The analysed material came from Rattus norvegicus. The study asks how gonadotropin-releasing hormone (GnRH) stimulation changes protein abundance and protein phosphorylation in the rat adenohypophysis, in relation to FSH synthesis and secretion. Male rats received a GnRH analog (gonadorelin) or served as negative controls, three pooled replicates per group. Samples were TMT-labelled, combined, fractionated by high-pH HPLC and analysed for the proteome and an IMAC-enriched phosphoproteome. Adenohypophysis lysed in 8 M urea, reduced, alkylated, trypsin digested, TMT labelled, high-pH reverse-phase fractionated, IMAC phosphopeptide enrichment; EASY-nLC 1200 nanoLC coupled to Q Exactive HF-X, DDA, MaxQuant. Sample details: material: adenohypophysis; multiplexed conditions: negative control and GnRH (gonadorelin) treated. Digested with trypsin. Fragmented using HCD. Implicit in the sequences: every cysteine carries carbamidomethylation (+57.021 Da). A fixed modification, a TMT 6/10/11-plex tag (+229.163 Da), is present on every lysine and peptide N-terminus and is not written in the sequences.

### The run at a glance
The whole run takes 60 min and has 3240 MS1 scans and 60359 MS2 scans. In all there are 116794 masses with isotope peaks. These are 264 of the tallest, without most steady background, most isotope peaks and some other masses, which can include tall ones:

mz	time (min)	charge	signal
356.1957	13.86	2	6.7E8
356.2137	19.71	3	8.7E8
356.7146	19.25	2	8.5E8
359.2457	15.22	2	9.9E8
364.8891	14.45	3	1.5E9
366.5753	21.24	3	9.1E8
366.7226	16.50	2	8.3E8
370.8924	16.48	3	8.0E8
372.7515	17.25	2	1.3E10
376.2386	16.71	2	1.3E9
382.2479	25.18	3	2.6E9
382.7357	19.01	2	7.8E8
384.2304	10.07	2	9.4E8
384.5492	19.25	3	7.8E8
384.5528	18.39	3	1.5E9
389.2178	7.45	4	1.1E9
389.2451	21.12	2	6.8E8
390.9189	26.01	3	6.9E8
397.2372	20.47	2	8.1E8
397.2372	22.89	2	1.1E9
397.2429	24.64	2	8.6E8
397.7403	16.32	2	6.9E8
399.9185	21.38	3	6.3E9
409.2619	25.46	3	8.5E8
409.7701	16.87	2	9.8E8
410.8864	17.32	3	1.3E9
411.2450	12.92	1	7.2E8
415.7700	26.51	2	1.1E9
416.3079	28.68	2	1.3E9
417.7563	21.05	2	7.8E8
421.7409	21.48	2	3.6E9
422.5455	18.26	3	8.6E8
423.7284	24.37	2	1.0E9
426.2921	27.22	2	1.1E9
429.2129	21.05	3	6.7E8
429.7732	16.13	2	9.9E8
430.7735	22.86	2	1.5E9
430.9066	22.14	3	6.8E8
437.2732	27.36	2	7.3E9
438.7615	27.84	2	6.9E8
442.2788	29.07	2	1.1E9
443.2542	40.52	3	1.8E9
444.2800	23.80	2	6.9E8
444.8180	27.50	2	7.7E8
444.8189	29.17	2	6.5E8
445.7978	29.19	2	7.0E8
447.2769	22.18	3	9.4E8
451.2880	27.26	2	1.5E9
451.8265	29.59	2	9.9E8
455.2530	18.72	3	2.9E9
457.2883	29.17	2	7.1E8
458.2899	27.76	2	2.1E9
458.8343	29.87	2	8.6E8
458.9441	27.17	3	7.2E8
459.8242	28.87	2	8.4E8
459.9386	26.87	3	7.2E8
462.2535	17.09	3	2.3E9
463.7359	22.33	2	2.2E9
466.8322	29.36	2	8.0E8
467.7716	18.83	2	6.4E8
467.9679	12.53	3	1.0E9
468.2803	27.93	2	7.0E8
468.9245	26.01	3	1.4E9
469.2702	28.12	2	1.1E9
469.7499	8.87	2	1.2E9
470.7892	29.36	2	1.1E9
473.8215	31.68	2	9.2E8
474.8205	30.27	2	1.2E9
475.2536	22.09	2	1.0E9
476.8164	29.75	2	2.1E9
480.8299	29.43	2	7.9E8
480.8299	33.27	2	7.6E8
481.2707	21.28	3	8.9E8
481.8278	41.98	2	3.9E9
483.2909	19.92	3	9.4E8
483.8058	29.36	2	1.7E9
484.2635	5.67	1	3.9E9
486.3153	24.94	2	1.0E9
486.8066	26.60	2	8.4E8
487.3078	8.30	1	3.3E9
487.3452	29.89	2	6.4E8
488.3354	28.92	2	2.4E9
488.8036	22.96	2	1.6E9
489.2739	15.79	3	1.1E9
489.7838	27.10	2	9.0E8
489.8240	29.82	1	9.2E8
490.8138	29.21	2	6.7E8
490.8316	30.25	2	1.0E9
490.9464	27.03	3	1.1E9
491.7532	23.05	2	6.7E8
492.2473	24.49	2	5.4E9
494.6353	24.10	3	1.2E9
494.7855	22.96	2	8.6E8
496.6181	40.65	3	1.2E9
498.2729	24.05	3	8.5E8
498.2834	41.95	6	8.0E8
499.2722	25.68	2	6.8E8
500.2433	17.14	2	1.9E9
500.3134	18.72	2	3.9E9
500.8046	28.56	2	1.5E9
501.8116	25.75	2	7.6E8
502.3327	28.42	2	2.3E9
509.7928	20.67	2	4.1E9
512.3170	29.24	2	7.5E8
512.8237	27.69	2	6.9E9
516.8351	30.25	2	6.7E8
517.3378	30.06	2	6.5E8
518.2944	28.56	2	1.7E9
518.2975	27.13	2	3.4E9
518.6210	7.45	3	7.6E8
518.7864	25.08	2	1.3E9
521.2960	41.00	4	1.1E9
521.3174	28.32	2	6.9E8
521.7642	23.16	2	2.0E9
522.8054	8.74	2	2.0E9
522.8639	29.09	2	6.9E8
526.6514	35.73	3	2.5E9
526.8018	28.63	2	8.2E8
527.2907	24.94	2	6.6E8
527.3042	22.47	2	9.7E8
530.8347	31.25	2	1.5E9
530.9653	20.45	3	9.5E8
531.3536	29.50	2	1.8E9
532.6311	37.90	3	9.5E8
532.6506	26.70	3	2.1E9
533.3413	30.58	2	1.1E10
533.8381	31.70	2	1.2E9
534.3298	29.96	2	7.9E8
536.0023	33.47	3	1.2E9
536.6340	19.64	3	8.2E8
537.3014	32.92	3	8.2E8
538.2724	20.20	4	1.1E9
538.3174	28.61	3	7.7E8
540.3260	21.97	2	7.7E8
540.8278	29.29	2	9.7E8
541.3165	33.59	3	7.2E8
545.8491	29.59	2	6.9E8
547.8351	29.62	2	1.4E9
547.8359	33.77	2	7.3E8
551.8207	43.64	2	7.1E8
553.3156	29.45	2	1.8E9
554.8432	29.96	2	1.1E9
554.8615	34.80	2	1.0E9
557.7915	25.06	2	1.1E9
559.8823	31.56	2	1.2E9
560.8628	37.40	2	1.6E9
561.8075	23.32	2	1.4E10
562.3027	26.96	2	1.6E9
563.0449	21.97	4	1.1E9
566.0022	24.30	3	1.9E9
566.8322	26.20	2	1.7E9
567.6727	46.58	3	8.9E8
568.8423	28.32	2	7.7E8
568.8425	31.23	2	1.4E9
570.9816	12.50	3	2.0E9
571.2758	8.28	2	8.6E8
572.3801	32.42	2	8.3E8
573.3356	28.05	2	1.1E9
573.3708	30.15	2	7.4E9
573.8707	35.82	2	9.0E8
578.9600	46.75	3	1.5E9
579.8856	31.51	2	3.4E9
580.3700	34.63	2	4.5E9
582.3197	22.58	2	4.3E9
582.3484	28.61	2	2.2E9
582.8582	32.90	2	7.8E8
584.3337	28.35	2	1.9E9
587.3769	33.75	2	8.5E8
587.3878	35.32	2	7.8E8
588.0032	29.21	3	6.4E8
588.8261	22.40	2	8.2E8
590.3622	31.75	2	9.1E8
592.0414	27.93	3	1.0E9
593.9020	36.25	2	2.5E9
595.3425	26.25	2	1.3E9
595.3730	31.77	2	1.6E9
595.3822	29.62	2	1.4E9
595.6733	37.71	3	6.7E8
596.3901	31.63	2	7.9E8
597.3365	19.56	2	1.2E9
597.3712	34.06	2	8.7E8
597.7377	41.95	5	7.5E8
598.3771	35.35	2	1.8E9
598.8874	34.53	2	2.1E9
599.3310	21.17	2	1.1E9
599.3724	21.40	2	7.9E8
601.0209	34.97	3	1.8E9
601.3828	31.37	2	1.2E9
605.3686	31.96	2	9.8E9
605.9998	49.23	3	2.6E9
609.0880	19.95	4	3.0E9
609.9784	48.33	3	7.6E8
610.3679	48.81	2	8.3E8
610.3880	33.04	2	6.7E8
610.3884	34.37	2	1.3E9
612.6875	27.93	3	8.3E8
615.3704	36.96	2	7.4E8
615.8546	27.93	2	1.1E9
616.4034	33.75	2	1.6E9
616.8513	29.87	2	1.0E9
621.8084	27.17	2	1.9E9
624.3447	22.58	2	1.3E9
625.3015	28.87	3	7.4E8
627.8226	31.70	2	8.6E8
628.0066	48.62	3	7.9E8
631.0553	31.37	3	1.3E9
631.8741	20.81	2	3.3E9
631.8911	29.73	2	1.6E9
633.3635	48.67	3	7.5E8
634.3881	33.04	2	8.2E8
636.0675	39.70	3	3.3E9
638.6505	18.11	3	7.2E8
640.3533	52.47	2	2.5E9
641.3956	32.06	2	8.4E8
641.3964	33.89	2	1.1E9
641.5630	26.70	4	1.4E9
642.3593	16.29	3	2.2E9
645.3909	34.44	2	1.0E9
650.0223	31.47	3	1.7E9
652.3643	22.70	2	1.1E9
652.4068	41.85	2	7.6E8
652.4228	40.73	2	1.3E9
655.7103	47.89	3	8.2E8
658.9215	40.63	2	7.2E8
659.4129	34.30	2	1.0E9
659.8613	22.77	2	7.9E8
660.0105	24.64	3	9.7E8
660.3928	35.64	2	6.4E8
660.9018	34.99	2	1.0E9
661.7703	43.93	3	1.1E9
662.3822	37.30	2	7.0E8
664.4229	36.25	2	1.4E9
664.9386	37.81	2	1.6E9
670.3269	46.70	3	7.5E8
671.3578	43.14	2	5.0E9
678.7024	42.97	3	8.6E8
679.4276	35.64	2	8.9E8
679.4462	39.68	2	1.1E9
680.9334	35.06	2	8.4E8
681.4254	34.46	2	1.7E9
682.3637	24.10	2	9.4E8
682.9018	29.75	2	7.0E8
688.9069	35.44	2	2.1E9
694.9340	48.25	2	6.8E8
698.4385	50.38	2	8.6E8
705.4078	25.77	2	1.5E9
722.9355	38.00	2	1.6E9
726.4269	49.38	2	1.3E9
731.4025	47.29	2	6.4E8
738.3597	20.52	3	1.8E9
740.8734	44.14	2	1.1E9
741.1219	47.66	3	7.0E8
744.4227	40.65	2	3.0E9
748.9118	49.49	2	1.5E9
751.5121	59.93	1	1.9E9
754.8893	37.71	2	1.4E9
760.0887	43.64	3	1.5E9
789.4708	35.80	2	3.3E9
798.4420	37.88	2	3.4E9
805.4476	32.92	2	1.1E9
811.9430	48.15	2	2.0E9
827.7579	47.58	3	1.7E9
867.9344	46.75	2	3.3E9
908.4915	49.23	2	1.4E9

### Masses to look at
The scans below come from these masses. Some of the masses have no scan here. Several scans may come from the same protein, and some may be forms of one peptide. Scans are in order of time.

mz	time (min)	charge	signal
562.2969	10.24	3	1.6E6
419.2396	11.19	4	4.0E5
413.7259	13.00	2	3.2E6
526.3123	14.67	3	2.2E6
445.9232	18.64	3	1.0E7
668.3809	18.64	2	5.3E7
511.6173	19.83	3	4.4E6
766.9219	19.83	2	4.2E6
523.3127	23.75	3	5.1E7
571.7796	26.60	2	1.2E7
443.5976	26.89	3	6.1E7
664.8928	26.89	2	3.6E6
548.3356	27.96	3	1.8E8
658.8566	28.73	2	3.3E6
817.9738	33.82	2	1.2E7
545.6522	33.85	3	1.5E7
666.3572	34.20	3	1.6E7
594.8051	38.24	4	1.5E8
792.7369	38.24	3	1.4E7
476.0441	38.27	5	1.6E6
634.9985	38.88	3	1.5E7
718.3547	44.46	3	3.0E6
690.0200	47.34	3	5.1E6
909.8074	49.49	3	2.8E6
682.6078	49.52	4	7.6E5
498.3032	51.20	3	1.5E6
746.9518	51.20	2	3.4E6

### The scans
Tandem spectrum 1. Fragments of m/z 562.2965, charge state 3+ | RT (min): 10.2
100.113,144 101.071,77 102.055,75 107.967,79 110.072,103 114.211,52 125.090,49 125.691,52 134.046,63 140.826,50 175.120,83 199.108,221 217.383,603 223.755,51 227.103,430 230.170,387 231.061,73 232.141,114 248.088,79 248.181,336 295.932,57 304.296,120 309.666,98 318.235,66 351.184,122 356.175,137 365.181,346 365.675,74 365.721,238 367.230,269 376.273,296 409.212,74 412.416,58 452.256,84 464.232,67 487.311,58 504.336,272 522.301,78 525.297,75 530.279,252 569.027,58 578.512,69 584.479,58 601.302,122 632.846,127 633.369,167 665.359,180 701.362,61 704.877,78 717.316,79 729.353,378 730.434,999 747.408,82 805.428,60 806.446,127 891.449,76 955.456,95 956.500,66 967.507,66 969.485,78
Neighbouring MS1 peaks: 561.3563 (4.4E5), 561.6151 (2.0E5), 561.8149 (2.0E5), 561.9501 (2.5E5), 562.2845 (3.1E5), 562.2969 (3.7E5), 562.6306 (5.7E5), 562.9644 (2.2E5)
Ion assignments: y1+ = 376.27 | y2+ = 504.34 | y3+ = 633.37 | y4+ = 730.43 | y4++ = 365.72 | b1+ = 367.23 | b3+ = 601.30 | b4+ = 729.35 | b4++ = 365.18 | b6+ = 955.46 | y2-NH3+ = 487.31 | b4-CH4SO+ = 665.36 | b4-H2O++ = 356.18 | b6-CH4SO+ = 891.45 | a4+ = 701.36 | imm Q = 101.07 | imm E = 102.06 | imm H = 110.07 | whole tag = 230.17
Top candidate: HM[+15.9949]SQPEPEQK
Confidence: 0.99
Could also be: n/a
Protein: Apoptotic chromatin condensation inducer in the nucleus (Acin1, E9PST5)

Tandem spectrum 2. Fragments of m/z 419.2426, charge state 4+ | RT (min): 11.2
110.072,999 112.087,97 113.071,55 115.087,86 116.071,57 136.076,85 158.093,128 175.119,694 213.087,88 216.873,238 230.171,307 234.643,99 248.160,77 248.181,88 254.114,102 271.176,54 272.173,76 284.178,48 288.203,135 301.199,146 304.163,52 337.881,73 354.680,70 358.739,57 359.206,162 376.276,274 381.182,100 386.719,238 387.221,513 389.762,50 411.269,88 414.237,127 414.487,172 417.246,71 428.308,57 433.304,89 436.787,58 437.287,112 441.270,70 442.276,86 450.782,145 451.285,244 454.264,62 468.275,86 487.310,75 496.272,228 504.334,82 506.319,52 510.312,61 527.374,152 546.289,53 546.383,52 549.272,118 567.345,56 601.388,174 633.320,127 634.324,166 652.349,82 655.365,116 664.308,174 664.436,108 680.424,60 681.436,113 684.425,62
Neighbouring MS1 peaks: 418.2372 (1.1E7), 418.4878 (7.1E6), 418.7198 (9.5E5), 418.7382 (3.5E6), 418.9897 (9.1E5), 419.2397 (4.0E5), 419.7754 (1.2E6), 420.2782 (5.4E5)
Ion assignments: none
Top candidate: no peptide assigned

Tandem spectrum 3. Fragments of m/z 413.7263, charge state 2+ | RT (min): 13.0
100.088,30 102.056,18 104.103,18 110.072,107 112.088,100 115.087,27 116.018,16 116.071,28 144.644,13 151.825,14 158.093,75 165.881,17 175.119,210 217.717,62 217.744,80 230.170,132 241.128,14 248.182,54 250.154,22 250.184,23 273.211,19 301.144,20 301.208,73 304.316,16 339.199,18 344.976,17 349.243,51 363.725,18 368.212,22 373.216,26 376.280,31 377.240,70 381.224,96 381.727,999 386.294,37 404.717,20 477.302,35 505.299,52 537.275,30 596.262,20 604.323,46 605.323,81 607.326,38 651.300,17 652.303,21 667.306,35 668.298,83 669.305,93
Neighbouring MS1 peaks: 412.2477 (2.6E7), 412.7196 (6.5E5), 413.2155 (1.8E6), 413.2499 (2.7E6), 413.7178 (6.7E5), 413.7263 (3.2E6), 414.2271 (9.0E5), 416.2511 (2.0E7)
Ion assignments: none
Top candidate: no confident match

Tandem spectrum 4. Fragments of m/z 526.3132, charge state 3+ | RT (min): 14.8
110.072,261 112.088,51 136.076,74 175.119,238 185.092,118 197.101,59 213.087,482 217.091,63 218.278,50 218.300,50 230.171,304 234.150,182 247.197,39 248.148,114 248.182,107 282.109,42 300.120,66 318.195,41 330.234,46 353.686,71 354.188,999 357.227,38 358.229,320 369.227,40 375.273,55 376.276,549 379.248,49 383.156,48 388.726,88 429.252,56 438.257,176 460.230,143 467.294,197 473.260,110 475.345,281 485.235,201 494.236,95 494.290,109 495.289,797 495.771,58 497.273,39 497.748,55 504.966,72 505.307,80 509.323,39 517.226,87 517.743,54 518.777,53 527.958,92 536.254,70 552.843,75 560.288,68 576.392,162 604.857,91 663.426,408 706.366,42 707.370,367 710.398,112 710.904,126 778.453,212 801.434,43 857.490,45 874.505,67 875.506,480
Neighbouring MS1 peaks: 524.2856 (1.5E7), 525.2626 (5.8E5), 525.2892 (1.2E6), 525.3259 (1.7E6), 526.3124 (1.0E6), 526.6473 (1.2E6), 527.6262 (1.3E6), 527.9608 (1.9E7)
Ion assignments: y1+ = 175.12 | y3+ = 369.23 | y7++ = 509.32 | y8++ = 552.84 | b1+ = 358.23 | b2+ = 473.26 | b3+ = 560.29 | b7++ = 604.86 | a1+ = 330.23 | imm R-NH3 = 112.09 | whole tag = 230.17
Top candidate: QDSPPPKPPR
Confidence: 0.90
Could also be: n/a
Protein: Tyrosine-protein phosphatase non-receptor type 12 (Ptpn12, A6K5C4)

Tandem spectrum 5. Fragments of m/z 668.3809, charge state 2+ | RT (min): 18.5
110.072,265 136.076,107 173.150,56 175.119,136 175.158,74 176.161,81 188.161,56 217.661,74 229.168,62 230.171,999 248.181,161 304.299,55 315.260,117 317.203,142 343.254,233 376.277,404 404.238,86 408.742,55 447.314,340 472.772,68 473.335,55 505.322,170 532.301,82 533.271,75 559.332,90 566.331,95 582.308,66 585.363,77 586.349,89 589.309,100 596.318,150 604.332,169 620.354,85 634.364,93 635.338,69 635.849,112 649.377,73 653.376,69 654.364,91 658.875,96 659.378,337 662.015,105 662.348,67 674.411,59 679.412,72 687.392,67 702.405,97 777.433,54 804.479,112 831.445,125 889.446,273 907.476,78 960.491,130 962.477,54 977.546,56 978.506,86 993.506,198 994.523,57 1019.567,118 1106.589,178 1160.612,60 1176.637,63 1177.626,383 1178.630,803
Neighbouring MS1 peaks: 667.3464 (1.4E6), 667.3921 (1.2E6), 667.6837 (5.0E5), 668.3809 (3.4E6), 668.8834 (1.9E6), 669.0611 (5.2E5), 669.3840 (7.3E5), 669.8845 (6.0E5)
Ion assignments: y1+ = 376.28 | y2+ = 505.32 | y3+ = 634.36 | y5+ = 804.48 | y7+ = 1019.57 | b1+ = 317.20 | b2+ = 404.24 | b3+ = 532.30 | b4+ = 589.31 | b5+ = 702.41 | b6+ = 831.45 | b7+ = 960.49 | a5+ = 674.41 | p-H2O++ = 659.38 | whole tag = 230.17
Top candidate: SSQGLEEK
Confidence: 0.99
Could also be: n/a
Protein: Apoptotic chromatin condensation inducer in the nucleus (Acin1, E9PST5)

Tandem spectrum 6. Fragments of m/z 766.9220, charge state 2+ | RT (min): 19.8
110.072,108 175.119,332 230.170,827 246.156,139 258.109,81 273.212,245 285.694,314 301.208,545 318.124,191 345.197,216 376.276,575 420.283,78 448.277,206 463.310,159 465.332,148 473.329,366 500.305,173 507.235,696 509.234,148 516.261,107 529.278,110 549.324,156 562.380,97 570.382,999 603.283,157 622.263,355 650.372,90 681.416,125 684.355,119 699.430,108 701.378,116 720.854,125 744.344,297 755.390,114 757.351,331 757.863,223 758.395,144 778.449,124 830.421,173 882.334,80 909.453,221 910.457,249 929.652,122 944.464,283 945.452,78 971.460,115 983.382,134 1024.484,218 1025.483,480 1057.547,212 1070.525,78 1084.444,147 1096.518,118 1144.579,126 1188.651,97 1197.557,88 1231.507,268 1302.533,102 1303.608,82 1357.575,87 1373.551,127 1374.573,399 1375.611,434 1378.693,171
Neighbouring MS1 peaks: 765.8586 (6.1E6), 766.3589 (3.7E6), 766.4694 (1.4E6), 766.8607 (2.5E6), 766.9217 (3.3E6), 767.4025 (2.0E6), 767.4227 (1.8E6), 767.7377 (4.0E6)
Ion assignments: y1+ = 376.28 | y2+ = 463.31 | y3+ = 562.38 | y5+ = 778.45 | y11+ = 1188.65 | b1+ = 345.20 | b4+ = 516.26 | b6+ = 684.36 | b7+ = 755.39 | b9+ = 971.46 | b10+ = 1070.53 | p-NH3++ = 758.40 | whole tag = 230.17
Top candidate: DGGGPAASEVSK
Confidence: 0.90
Could also be: n/a
Protein: La-related protein 7 (Larp7, Q5XI01)
Probably mixed in: AAQSNENLSNSQQEPPK [z=3] - y2+ = 473.33 | b3+ = 500.31 | y3+ = 570.38 | b5+ = 701.38 | b6+ = 830.42 | b7+ = 944.46 | b8+ = 1057.55 | b9+ = 1144.58

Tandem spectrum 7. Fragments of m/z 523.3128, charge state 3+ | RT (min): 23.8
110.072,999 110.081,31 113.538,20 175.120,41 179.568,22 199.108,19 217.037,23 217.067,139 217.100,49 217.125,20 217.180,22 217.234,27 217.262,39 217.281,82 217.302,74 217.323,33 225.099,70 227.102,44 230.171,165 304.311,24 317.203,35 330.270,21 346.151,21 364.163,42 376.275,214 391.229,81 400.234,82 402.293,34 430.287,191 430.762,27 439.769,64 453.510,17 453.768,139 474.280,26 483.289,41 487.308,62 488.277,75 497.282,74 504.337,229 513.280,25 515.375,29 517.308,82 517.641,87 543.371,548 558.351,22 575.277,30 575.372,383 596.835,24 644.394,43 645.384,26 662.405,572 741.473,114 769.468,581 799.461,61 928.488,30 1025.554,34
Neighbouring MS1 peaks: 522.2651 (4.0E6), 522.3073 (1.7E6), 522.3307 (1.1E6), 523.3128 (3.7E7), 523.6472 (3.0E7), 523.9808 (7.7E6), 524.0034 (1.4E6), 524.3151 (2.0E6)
Ion assignments: y1+ = 376.28 | y2+ = 504.34 | y3+ = 575.37 | y4+ = 662.41 | y5+ = 799.46 | y5++ = 400.23 | y7+ = 1025.55 | y7++ = 513.28 | b1+ = 317.20 | b2+ = 430.29 | b3+ = 543.37 | b5+ = 769.47 | b6++ = 453.77 | b7++ = 497.28 | b9++ = 596.84 | y2-NH3+ = 487.31 | y3-NH3+ = 558.35 | y4-H2O+ = 644.39 | y4-NH3+ = 645.38 | y5-H2O++ = 391.23 | b7-H2O++ = 488.28 | a2+ = 402.29 | a3+ = 515.38 | a5+ = 741.47 | p-H2O+++ = 517.31 | p-NH3+++ = 517.64 | internal PE-CO = 199.11 | internal HS = 225.10 | internal PE = 227.10 | internal PEH-H2O = 346.15 | internal PEH = 364.16 | imm H = 110.07 | whole tag = 230.17
Top candidate: SILPEHSAQK
Confidence: 0.99
Could also be: n/a
Protein: Apoptotic chromatin condensation inducer in the nucleus (Acin1, E9PST5)

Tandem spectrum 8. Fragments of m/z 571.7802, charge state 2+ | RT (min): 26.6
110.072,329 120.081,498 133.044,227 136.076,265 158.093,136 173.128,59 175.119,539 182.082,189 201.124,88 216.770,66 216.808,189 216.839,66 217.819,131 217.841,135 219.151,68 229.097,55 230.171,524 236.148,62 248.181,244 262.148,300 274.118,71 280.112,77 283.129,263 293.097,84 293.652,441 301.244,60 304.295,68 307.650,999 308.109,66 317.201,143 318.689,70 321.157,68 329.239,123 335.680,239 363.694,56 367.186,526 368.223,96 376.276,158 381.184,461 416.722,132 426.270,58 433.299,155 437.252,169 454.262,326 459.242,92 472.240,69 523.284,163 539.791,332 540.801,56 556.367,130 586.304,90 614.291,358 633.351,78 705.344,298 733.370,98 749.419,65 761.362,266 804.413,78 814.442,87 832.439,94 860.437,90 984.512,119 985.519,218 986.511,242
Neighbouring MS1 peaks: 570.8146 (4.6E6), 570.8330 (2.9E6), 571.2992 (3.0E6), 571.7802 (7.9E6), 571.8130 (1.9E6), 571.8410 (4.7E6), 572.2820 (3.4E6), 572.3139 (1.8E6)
Ion assignments: y1+ = 182.08 | y2+ = 283.13 | b1+ = 317.20 | b2+ = 454.26 | b3+ = 614.29 | b4+ = 761.36 | b4++ = 381.18 | b5+ = 860.44 | b6-H2O++ = 472.24 | a2+ = 426.27 | a3+ = 586.30 | a4+ = 733.37 | a5+ = 832.44 | imm H = 110.07 | imm F = 120.08 | imm C(cam) = 133.04 | imm Y = 136.08 | whole tag = 230.17
Top candidate: SHCFVTY
Confidence: 0.95
Could also be: n/a
Protein: Apoptotic chromatin condensation inducer in the nucleus (Acin1, E9PST5)

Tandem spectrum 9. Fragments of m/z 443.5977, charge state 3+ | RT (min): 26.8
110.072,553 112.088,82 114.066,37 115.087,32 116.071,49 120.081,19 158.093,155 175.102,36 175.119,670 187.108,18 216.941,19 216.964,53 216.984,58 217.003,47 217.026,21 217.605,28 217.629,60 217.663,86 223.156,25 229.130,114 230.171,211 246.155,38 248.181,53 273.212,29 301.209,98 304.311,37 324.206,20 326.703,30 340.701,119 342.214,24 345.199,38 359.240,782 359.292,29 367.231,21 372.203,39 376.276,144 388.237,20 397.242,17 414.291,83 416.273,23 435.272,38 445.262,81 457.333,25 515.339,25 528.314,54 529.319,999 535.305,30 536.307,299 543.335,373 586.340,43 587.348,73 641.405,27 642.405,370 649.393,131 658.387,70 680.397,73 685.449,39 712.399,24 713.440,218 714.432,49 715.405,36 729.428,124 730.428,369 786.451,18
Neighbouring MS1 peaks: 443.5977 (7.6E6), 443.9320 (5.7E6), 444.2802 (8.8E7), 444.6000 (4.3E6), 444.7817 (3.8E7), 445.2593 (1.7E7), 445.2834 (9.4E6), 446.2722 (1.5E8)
Ion assignments: y1+ = 376.28 | y2+ = 536.31 | y3+ = 649.39 | y4+ = 786.45 | b1+ = 345.20 | b3+ = 543.34 | b4+ = 680.40 | b4++ = 340.70 | b5++ = 397.24 | b5-H2O++ = 388.24 | a2+ = 416.27 | a3+ = 515.34 | imm H = 110.07 | whole tag = 230.17
Top candidate: DVVHLCK
Confidence: 0.95
Could also be: n/a
Protein: Threonine synthase-like 2 (Thnsl2, Q5M7T9)

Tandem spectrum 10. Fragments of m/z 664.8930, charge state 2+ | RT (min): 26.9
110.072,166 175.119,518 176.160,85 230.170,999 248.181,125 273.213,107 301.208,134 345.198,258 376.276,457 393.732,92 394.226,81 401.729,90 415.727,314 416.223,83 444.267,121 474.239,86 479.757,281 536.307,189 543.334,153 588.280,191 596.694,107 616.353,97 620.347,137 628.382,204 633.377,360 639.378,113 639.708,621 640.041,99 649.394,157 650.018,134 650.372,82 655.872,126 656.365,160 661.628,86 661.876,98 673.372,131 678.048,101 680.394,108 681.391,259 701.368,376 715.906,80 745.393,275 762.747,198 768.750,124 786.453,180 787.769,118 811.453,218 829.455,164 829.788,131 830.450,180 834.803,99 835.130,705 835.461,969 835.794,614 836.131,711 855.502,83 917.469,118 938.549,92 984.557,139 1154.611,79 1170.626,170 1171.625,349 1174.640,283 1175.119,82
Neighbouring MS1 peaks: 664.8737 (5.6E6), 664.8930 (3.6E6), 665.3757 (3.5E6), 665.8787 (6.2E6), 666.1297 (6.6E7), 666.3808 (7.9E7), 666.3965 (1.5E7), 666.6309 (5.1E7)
The same neutral mass as scan 9, at another charge and at about the same time. Recurring here: scan 9's b1+, b3+, b4+, y1+, y2+, y3+ and y4+.
Ion assignments: y1+ = 376.28 | y2+ = 536.31 | y3+ = 649.39 | y4+ = 786.45 | y4++ = 393.73 | b1+ = 345.20 | b2+ = 444.27 | b3+ = 543.33 | b4+ = 680.39 | imm H = 110.07 | whole tag = 230.17
Top candidate: DVVHLCK
Confidence: 0.90
Could also be: n/a
Protein: Threonine synthase-like 2 (Thnsl2, Q5M7T9)

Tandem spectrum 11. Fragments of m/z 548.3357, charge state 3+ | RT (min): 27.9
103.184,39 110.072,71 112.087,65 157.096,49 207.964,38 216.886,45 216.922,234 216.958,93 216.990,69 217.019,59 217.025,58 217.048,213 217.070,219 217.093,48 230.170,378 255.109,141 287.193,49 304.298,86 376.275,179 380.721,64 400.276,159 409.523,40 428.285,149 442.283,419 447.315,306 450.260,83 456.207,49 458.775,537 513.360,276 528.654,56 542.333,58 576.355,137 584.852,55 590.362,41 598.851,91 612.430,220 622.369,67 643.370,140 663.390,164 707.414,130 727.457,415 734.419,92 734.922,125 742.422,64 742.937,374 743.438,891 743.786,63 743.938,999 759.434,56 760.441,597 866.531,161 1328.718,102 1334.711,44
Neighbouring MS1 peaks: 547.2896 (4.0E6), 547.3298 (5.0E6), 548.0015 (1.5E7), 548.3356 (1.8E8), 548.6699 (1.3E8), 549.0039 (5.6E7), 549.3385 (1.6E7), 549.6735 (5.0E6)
Ion assignments: y1+ = 376.28 | y2+ = 447.32 | y3+ = 576.36 | y4+ = 663.39 | y5+ = 760.44 | y5++ = 380.72 | y6++ = 458.78 | y9++ = 622.37 | b1+ = 287.19 | b2+ = 400.28 | b3+ = 513.36 | b4+ = 612.43 | b5+ = 727.46 | b6++ = 442.28 | b9++ = 598.85 | y6-NH3++ = 450.26 | b6-NH3+ = 866.53 | p-H2O+++ = 542.33 | imm R-NH3 = 112.09 | whole tag = 230.17
Top candidate: GLLVDRPSEAK
Confidence: 0.99
Could also be: n/a
Protein: Apoptotic chromatin condensation inducer in the nucleus (Acin1, E9PST5)

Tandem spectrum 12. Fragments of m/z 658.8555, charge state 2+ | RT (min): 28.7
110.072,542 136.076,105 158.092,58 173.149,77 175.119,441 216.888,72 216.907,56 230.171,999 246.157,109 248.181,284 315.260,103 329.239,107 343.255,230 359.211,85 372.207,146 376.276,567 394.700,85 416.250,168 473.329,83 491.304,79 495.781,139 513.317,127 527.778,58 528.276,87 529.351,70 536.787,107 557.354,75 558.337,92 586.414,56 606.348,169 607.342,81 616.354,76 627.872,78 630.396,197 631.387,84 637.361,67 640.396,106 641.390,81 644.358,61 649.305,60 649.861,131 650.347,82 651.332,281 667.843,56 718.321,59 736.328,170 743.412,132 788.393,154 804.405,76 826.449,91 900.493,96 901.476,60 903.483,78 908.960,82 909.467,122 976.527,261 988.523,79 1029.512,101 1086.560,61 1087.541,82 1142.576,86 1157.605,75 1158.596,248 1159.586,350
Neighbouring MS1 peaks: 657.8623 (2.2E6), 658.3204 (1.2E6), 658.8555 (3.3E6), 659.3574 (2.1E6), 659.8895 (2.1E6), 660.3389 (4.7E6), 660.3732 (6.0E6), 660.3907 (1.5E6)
Ion assignments: y1+ = 175.12 | b4+ = 649.31 | b5+ = 736.33 | b8+ = 1029.51 | b9+ = 1142.58 | y1-NH3+ = 158.09 | b5-H2O+ = 718.32 | p-H2O++ = 649.86 | p-NH3++ = 650.35 | whole tag = 230.17
Top candidate: GMCASPPVIR
Confidence: 0.90
Could also be: n/a
Protein: Coagulation factor XIII B chain (F13b, B1H260)
Probably mixed in: GTFAHLSELHCDK [z=3] - y1+ = 376.28 | y2+ = 491.30 | b4+ = 606.35 | y3+ = 651.33 | y4+ = 788.39 | y5+ = 901.48

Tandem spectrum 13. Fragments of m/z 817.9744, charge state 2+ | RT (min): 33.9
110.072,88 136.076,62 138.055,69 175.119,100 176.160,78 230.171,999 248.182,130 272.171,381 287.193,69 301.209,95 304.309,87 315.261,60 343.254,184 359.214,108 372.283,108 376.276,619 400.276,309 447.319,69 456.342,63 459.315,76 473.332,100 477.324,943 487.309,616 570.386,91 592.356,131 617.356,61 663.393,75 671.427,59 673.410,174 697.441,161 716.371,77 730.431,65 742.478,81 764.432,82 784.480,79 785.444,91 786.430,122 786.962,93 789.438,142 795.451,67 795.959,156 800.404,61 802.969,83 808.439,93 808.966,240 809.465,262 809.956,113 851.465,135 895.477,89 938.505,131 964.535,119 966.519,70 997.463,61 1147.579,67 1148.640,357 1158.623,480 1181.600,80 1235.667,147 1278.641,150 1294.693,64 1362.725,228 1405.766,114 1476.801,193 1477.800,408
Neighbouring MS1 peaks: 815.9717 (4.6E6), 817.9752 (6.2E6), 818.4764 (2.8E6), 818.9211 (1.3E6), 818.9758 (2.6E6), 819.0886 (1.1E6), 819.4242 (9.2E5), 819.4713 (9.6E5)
Ion assignments: y1+ = 376.28 | y2+ = 477.32 | y3+ = 592.36 | y4+ = 663.39 | y5+ = 764.43 | y6+ = 851.47 | y7+ = 938.51 | y9+ = 1148.64 | y10+ = 1235.67 | b1+ = 287.19 | b2+ = 400.28 | b3+ = 487.31 | b5+ = 697.44 | b6+ = 784.48 | b10+ = 1158.62 | a2+ = 372.28 | a3+ = 459.32 | p-H2O++ = 808.97 | p-NH3++ = 809.47 | whole tag = 230.17
Top candidate: GLSPLSSTADTK
Confidence: 0.99
Could also be: n/a
Protein: Apoptotic chromatin condensation inducer in the nucleus (Acin1, E9PST5)

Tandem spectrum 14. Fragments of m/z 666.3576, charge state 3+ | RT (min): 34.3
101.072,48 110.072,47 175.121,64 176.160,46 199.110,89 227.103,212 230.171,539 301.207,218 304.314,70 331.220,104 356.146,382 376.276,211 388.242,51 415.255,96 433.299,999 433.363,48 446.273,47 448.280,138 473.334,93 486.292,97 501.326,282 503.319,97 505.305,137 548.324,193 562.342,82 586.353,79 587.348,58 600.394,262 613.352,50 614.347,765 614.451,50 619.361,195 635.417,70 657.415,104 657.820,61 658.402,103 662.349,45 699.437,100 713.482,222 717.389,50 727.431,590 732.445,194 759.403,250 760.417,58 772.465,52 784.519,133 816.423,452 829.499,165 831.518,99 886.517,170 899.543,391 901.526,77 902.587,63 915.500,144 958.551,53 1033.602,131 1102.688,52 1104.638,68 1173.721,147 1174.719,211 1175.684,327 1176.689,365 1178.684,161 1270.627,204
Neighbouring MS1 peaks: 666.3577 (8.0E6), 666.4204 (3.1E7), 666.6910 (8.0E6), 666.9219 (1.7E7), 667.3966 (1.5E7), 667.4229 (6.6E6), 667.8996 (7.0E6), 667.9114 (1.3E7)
Ion assignments: y1+ = 175.12 | y4+ = 446.27 | y6+ = 662.35 | y7+ = 759.40 | y8+ = 816.42 | y9+ = 915.50 | y12+ = 1270.63 | b1+ = 301.21 | b2+ = 415.26 | b3+ = 486.29 | b4+ = 614.35 | b5+ = 727.43 | a4+ = 586.35 | a5+ = 699.44 | internal PEE = 356.15 | imm Q = 101.07 | whole tag = 230.17
Top candidate: ANAQIPEEVGPSEASLR
Confidence: 0.99
Could also be: n/a
Protein: Vacuolar ATPase assembly protein VMA22 (Ccdc115, F7FFC1)

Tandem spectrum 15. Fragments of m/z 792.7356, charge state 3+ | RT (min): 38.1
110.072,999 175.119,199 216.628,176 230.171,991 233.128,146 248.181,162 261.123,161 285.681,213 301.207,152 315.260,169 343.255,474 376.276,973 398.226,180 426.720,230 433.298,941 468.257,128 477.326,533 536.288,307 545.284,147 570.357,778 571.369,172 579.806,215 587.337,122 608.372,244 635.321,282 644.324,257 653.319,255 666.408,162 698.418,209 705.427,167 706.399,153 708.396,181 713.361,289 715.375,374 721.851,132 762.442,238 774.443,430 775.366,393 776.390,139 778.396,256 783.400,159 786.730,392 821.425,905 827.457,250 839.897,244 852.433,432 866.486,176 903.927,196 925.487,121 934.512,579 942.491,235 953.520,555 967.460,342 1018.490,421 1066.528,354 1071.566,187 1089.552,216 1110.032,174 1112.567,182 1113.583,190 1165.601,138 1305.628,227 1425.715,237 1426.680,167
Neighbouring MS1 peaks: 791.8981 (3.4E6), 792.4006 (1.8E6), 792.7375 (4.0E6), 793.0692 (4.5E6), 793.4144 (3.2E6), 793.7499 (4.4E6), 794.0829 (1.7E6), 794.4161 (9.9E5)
Ion assignments: y1+ = 376.28 | y2+ = 433.30 | y3+ = 570.36 | y3++ = 285.68 | y4+ = 698.42 | y5+ = 827.46 | y6+ = 942.49 | y7+ = 1089.55 | y7++ = 545.28 | y9+ = 1305.63 | y9++ = 653.32 | y10++ = 721.85 | y11++ = 778.40 | b1+ = 301.21 | b4+ = 706.40 | b5+ = 821.43 | b6+ = 934.51 | b7+ = 1071.57 | b7++ = 536.29 | b8++ = 579.81 | b9++ = 644.32 | b11++ = 775.37 | b12++ = 839.90 | b13++ = 903.93 | b9-H2O++ = 635.32 | p-H2O+++ = 786.73 | imm H = 110.07 | whole tag = 230.17
Top candidate: AYLEDLHSEFDEQHGK
Confidence: 0.99
Could also be: n/a
Protein: Vesicle-trafficking protein SEC22b (Sec22b, Q4KM74)

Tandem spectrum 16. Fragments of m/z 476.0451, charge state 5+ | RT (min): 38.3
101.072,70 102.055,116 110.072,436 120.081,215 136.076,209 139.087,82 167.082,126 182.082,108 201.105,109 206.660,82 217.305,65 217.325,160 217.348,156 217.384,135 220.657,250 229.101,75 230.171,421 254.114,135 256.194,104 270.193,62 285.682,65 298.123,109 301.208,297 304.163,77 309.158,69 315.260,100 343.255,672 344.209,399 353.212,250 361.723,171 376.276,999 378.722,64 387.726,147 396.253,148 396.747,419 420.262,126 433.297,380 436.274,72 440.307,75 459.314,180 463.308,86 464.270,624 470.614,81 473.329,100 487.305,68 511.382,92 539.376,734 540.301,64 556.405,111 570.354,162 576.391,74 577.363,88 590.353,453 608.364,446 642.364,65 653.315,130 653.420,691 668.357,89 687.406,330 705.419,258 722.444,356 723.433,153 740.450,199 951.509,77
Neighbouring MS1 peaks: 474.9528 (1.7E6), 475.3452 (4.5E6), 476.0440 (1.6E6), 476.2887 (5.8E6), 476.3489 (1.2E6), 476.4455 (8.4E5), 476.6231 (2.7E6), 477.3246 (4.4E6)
Same neutral mass as scan 15, at another charge and at about the same time. Recurring here: that scan's b1+, y1+, y2+, y3+, y3++ and y9++.
Ion assignments: y1+ = 376.28 | y2+ = 433.30 | y3+ = 570.35 | y3++ = 285.68 | y9++ = 653.32 | b1+ = 301.21 | b2+ = 464.27 | a2+ = 436.27 | imm Q = 101.07 | imm E = 102.06 | imm H = 110.07 | imm F = 120.08 | imm Y = 136.08 | whole tag = 230.17
Top candidate: AYLEDLHSEFDEQHGK
Confidence: 0.80
Could also be: n/a
Protein: Vesicle-trafficking protein SEC22b (Sec22b, Q4KM74), if the peptide is right

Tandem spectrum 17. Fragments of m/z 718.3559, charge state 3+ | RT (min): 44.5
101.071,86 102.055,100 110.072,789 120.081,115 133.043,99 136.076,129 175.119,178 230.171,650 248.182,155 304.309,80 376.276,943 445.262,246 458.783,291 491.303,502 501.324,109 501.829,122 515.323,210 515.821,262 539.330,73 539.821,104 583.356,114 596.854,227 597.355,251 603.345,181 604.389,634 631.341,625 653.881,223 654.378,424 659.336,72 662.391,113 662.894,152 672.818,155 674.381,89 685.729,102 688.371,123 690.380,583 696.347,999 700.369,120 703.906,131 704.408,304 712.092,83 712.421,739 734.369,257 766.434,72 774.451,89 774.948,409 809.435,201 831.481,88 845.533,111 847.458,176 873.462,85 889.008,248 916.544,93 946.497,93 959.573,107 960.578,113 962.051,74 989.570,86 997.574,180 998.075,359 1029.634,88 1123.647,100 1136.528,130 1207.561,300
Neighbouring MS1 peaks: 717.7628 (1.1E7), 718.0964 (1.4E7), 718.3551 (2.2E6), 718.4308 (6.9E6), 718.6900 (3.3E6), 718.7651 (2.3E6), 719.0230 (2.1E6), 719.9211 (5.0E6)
Ion assignments: y1+ = 175.12 | y5+ = 696.35 | y6+ = 809.44 | y7+ = 946.50 | b4+ = 734.37 | b5+ = 847.46 | b7+ = 1136.53 | b8+ = 1207.56 | b9++ = 672.82 | imm E = 102.06 | imm H = 110.07 | imm F = 120.08 | imm C(cam) = 133.04 | imm Y = 136.08 | whole tag = 230.17
Top candidate: NNFEICEAHIPFYNR
Confidence: 0.99
Could also be: n/a
Protein: AP-5 complex subunit mu-1 (Ap5m1, Q499N2)

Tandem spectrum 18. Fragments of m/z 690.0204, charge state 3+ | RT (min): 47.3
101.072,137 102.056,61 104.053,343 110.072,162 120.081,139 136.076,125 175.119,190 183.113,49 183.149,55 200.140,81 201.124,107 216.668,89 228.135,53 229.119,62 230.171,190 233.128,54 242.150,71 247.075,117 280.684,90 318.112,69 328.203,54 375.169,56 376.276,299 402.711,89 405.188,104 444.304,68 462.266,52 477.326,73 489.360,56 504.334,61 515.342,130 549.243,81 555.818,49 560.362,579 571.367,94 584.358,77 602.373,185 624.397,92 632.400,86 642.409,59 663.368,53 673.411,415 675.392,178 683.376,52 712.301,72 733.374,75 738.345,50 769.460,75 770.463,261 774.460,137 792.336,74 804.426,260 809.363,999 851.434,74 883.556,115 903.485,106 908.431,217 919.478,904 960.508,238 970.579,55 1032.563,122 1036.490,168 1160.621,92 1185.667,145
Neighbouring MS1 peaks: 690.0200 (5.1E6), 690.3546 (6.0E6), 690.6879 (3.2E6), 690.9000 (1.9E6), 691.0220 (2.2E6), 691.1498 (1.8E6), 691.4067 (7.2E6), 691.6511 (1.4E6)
Ion assignments: y1+ = 175.12 | y4+ = 549.24 | y6+ = 809.36 | y6++ = 405.19 | y7+ = 908.43 | y8+ = 1036.49 | b2+ = 444.30 | b3+ = 515.34 | b4+ = 602.37 | b5+ = 673.41 | b7+ = 919.48 | b8+ = 1032.56 | b9+ = 1160.62 | y6-NH3+ = 792.34 | b4-H2O+ = 584.36 | internal QV-CO = 200.14 | internal DI-CO = 201.12 | internal QV = 228.14 | internal DI = 229.12 | internal IQ = 242.15 | internal MD = 247.08 | internal AMD = 318.11 | internal PYN = 375.17 | imm Q = 101.07 | imm E = 102.06 | imm M = 104.05 | imm Y = 136.08 | whole tag = 230.17
Top candidate: TLASAMDIQVPYNMER
Confidence: 0.99
Could also be: n/a
Protein: Threonine synthase-like 2 (Thnsl2, Q5M7T9)

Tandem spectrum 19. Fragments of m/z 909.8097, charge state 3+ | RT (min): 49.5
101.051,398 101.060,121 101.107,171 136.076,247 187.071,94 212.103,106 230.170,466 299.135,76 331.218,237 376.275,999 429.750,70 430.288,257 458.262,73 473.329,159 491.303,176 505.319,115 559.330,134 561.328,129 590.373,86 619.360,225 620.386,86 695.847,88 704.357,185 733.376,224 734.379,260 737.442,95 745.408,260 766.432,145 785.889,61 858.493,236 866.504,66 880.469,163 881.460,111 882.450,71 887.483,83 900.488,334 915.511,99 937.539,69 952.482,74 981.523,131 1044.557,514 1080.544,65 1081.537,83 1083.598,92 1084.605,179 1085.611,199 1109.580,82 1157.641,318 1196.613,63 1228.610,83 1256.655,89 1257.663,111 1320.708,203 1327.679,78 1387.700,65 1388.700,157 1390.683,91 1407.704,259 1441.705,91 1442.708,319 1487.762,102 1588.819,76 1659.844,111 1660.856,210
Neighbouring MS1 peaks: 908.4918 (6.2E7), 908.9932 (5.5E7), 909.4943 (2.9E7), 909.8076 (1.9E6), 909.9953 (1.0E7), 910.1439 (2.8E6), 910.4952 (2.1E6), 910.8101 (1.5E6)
Ion assignments: y1+ = 376.28 | y2+ = 505.32 | y3+ = 619.36 | y4+ = 766.43 | y5+ = 880.47 | y6+ = 981.52 | y8+ = 1109.58 | y9+ = 1196.61 | y11+ = 1407.70 | y11++ = 704.36 | y12++ = 785.89 | b2+ = 430.29 | b3+ = 559.33 | b4+ = 745.41 | b5+ = 858.49 | b6+ = 915.51 | b7+ = 1044.56 | b8+ = 1157.64 | b9+ = 1320.71 | y11-NH3+ = 1390.68 | y11-NH3++ = 695.85 | internal GE = 187.07 | internal PN = 212.10 | internal PNS = 299.14 | imm Y = 136.08 | whole tag = 230.17
Top candidate: SLEWIGEIYPNSGATNFNEK
Confidence: 0.99
Could also be: n/a
Protein: Ig-like domain-containing protein (A0ABK0L975)
Probably mixed in: TVMGDFAQFVDK [z=2] - y2+ = 491.30 | b3+ = 561.33 | y3+ = 590.37 | b5+ = 733.38 | y4+ = 737.44 | y7+ = 1083.60

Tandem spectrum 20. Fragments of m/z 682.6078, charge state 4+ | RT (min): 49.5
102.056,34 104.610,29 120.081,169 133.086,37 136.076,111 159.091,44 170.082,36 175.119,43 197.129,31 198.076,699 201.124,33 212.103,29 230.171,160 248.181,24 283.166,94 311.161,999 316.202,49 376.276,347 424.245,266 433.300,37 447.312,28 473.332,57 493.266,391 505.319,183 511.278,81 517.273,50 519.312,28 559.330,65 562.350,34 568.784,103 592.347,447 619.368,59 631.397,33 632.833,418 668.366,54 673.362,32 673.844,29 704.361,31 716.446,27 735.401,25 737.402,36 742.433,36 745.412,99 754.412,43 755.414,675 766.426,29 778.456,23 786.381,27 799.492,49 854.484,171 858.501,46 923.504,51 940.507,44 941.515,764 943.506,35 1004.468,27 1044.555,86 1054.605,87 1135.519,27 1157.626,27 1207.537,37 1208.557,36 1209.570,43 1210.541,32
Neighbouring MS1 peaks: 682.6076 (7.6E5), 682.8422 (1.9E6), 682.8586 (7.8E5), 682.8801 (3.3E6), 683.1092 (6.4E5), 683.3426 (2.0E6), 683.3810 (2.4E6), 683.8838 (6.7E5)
The same neutral mass as scan 19, at another charge and at about the same time. Shared peaks include that scan's b5+, b7+, b8+, y1+, y2+, y3+, y4+ and y11++.
Ion assignments: y1+ = 376.28 | y2+ = 505.32 | y3+ = 619.37 | y4+ = 766.43 | y11++ = 704.36 | b3+ = 559.33 | b4+ = 745.41 | b5+ = 858.50 | b7+ = 1044.56 | b8+ = 1157.63 | imm E = 102.06 | imm F = 120.08 | imm Y = 136.08 | imm W = 159.09 | whole tag = 230.17
Top candidate: SLEWIGEIYPNSGATNFNEK
Confidence: 0.99
Could also be: n/a
Protein: Ig-like domain-containing protein (A0ABK0L975)

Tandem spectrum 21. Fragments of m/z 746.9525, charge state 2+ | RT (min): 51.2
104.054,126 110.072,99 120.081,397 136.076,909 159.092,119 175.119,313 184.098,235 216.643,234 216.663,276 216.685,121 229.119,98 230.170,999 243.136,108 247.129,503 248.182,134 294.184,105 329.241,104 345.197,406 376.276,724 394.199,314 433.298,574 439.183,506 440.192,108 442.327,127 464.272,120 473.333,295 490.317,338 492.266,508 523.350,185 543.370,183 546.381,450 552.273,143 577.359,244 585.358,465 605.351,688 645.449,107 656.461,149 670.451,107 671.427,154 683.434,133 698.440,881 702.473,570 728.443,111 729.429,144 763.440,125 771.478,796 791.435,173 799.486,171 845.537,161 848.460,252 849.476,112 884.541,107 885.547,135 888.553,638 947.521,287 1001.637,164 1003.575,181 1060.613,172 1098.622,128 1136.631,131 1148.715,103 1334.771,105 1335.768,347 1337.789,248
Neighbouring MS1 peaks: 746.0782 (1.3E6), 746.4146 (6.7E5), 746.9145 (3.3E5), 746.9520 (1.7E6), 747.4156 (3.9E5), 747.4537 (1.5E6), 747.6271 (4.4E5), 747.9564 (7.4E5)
Ion assignments: y1+ = 376.28 | y2+ = 433.30 | y3+ = 546.38 | y4+ = 645.45 | y5+ = 702.47 | y6+ = 888.55 | y7+ = 1001.64 | y8+ = 1148.72 | b1+ = 345.20 | b2+ = 492.27 | b3+ = 605.35 | b4+ = 791.44 | b5+ = 848.46 | b6+ = 947.52 | b7+ = 1060.61 | a2+ = 464.27 | a3+ = 577.36 | a4+ = 763.44 | imm F = 120.08 | imm W = 159.09 | whole tag = 230.17
Top candidate: DFIWGVIGK
Confidence: 0.99
Could also be: n/a
Protein: Protein kinase C epsilon type (Prkce, P09216)

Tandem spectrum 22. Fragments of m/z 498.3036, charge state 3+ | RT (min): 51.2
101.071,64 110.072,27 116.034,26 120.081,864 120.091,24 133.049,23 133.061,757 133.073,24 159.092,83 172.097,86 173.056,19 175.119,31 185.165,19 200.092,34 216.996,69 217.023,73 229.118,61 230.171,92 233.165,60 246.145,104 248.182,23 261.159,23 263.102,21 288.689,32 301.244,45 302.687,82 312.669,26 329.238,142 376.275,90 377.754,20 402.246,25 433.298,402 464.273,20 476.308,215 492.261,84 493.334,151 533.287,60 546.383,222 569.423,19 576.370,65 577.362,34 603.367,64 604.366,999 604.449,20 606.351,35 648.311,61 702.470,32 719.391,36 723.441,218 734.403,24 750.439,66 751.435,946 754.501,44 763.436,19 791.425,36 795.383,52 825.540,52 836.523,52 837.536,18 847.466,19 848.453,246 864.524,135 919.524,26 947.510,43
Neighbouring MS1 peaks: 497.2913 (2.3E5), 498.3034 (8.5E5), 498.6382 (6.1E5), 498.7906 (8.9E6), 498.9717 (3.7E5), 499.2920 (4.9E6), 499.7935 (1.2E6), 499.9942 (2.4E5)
The same neutral mass as scan 21, in a different charge state and at about the same time. Shared peaks include scan 21's b2+, b4+, b5+, b6+, y1+, y2+, y3+ and y5+.
Ion assignments: y1+ = 376.28 | y2+ = 433.30 | y3+ = 546.38 | y5+ = 702.47 | b2+ = 492.26 | b4+ = 791.43 | b5+ = 848.45 | b6+ = 947.51 | a2+ = 464.27 | a3+ = 577.36 | a4+ = 763.44 | a6+ = 919.52 | imm F = 120.08 | imm W = 159.09 | whole tag = 230.17
Top candidate: DFIWGVIGK
Confidence: 0.99
Could also be: n/a
Protein: Protein kinase C epsilon type (Prkce, P09216)

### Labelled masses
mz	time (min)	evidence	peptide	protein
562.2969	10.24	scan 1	HM[+15.9949]SQPEPEQK	Acin1
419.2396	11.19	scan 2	no label	-
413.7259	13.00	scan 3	no label	-
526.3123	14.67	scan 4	QDSPPPKPPR	Ptpn12
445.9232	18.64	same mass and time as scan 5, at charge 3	SSQGLEEK	Acin1
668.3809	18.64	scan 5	SSQGLEEK	Acin1
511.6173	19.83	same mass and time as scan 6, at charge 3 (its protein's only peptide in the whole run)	DGGGPAASEVSK	Larp7 (rests on one peptide)
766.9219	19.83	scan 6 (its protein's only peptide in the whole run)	DGGGPAASEVSK	Larp7 (rests on one peptide)
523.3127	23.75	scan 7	SILPEHSAQK	Acin1
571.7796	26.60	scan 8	SHCFVTY	Acin1
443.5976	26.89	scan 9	DVVHLCK	Thnsl2
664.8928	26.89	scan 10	DVVHLCK	Thnsl2
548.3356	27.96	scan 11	GLLVDRPSEAK	Acin1
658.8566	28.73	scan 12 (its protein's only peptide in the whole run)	GMCASPPVIR	F13b (rests on one peptide)
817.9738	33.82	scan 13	GLSPLSSTADTK	Acin1
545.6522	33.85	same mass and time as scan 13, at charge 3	GLSPLSSTADTK	Acin1
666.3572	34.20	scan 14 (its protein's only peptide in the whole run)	ANAQIPEEVGPSEASLR	Ccdc115 (rests on one peptide)
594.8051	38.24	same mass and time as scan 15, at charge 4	AYLEDLHSEFDEQHGK	Sec22b
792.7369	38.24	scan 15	AYLEDLHSEFDEQHGK	Sec22b
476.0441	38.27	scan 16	AYLEDLHSEFDEQHGK (uncertain)	Sec22b, if the peptide is right
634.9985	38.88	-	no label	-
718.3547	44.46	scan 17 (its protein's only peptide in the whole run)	NNFEICEAHIPFYNR	Ap5m1 (rests on one peptide)
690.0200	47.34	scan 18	TLASAMDIQVPYNMER	Thnsl2
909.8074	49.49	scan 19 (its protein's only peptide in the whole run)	SLEWIGEIYPNSGATNFNEK	Ig-like domain-containing protein (A0ABK0L975) (rests on one peptide)
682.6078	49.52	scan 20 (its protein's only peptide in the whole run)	SLEWIGEIYPNSGATNFNEK	Ig-like domain-containing protein (A0ABK0L975) (rests on one peptide)
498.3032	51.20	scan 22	DFIWGVIGK	Prkce
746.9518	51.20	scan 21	DFIWGVIGK	Prkce

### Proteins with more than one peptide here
- Scans 1, 5, 7, 8, 11 and 13: 6 peptides of Apoptotic chromatin condensation inducer in the nucleus (Acin1, E9PST5). These scans cover residues 377-384, 477-488, 508-517, 709-718, 1050-1056 and 1097-1107 of its 1339 residues.
- Scans 9, 10 and 18: 2 peptides of Threonine synthase-like 2 (Thnsl2, Q5M7T9). These scans cover residues 88-94 and 309-324 of its 485 residues.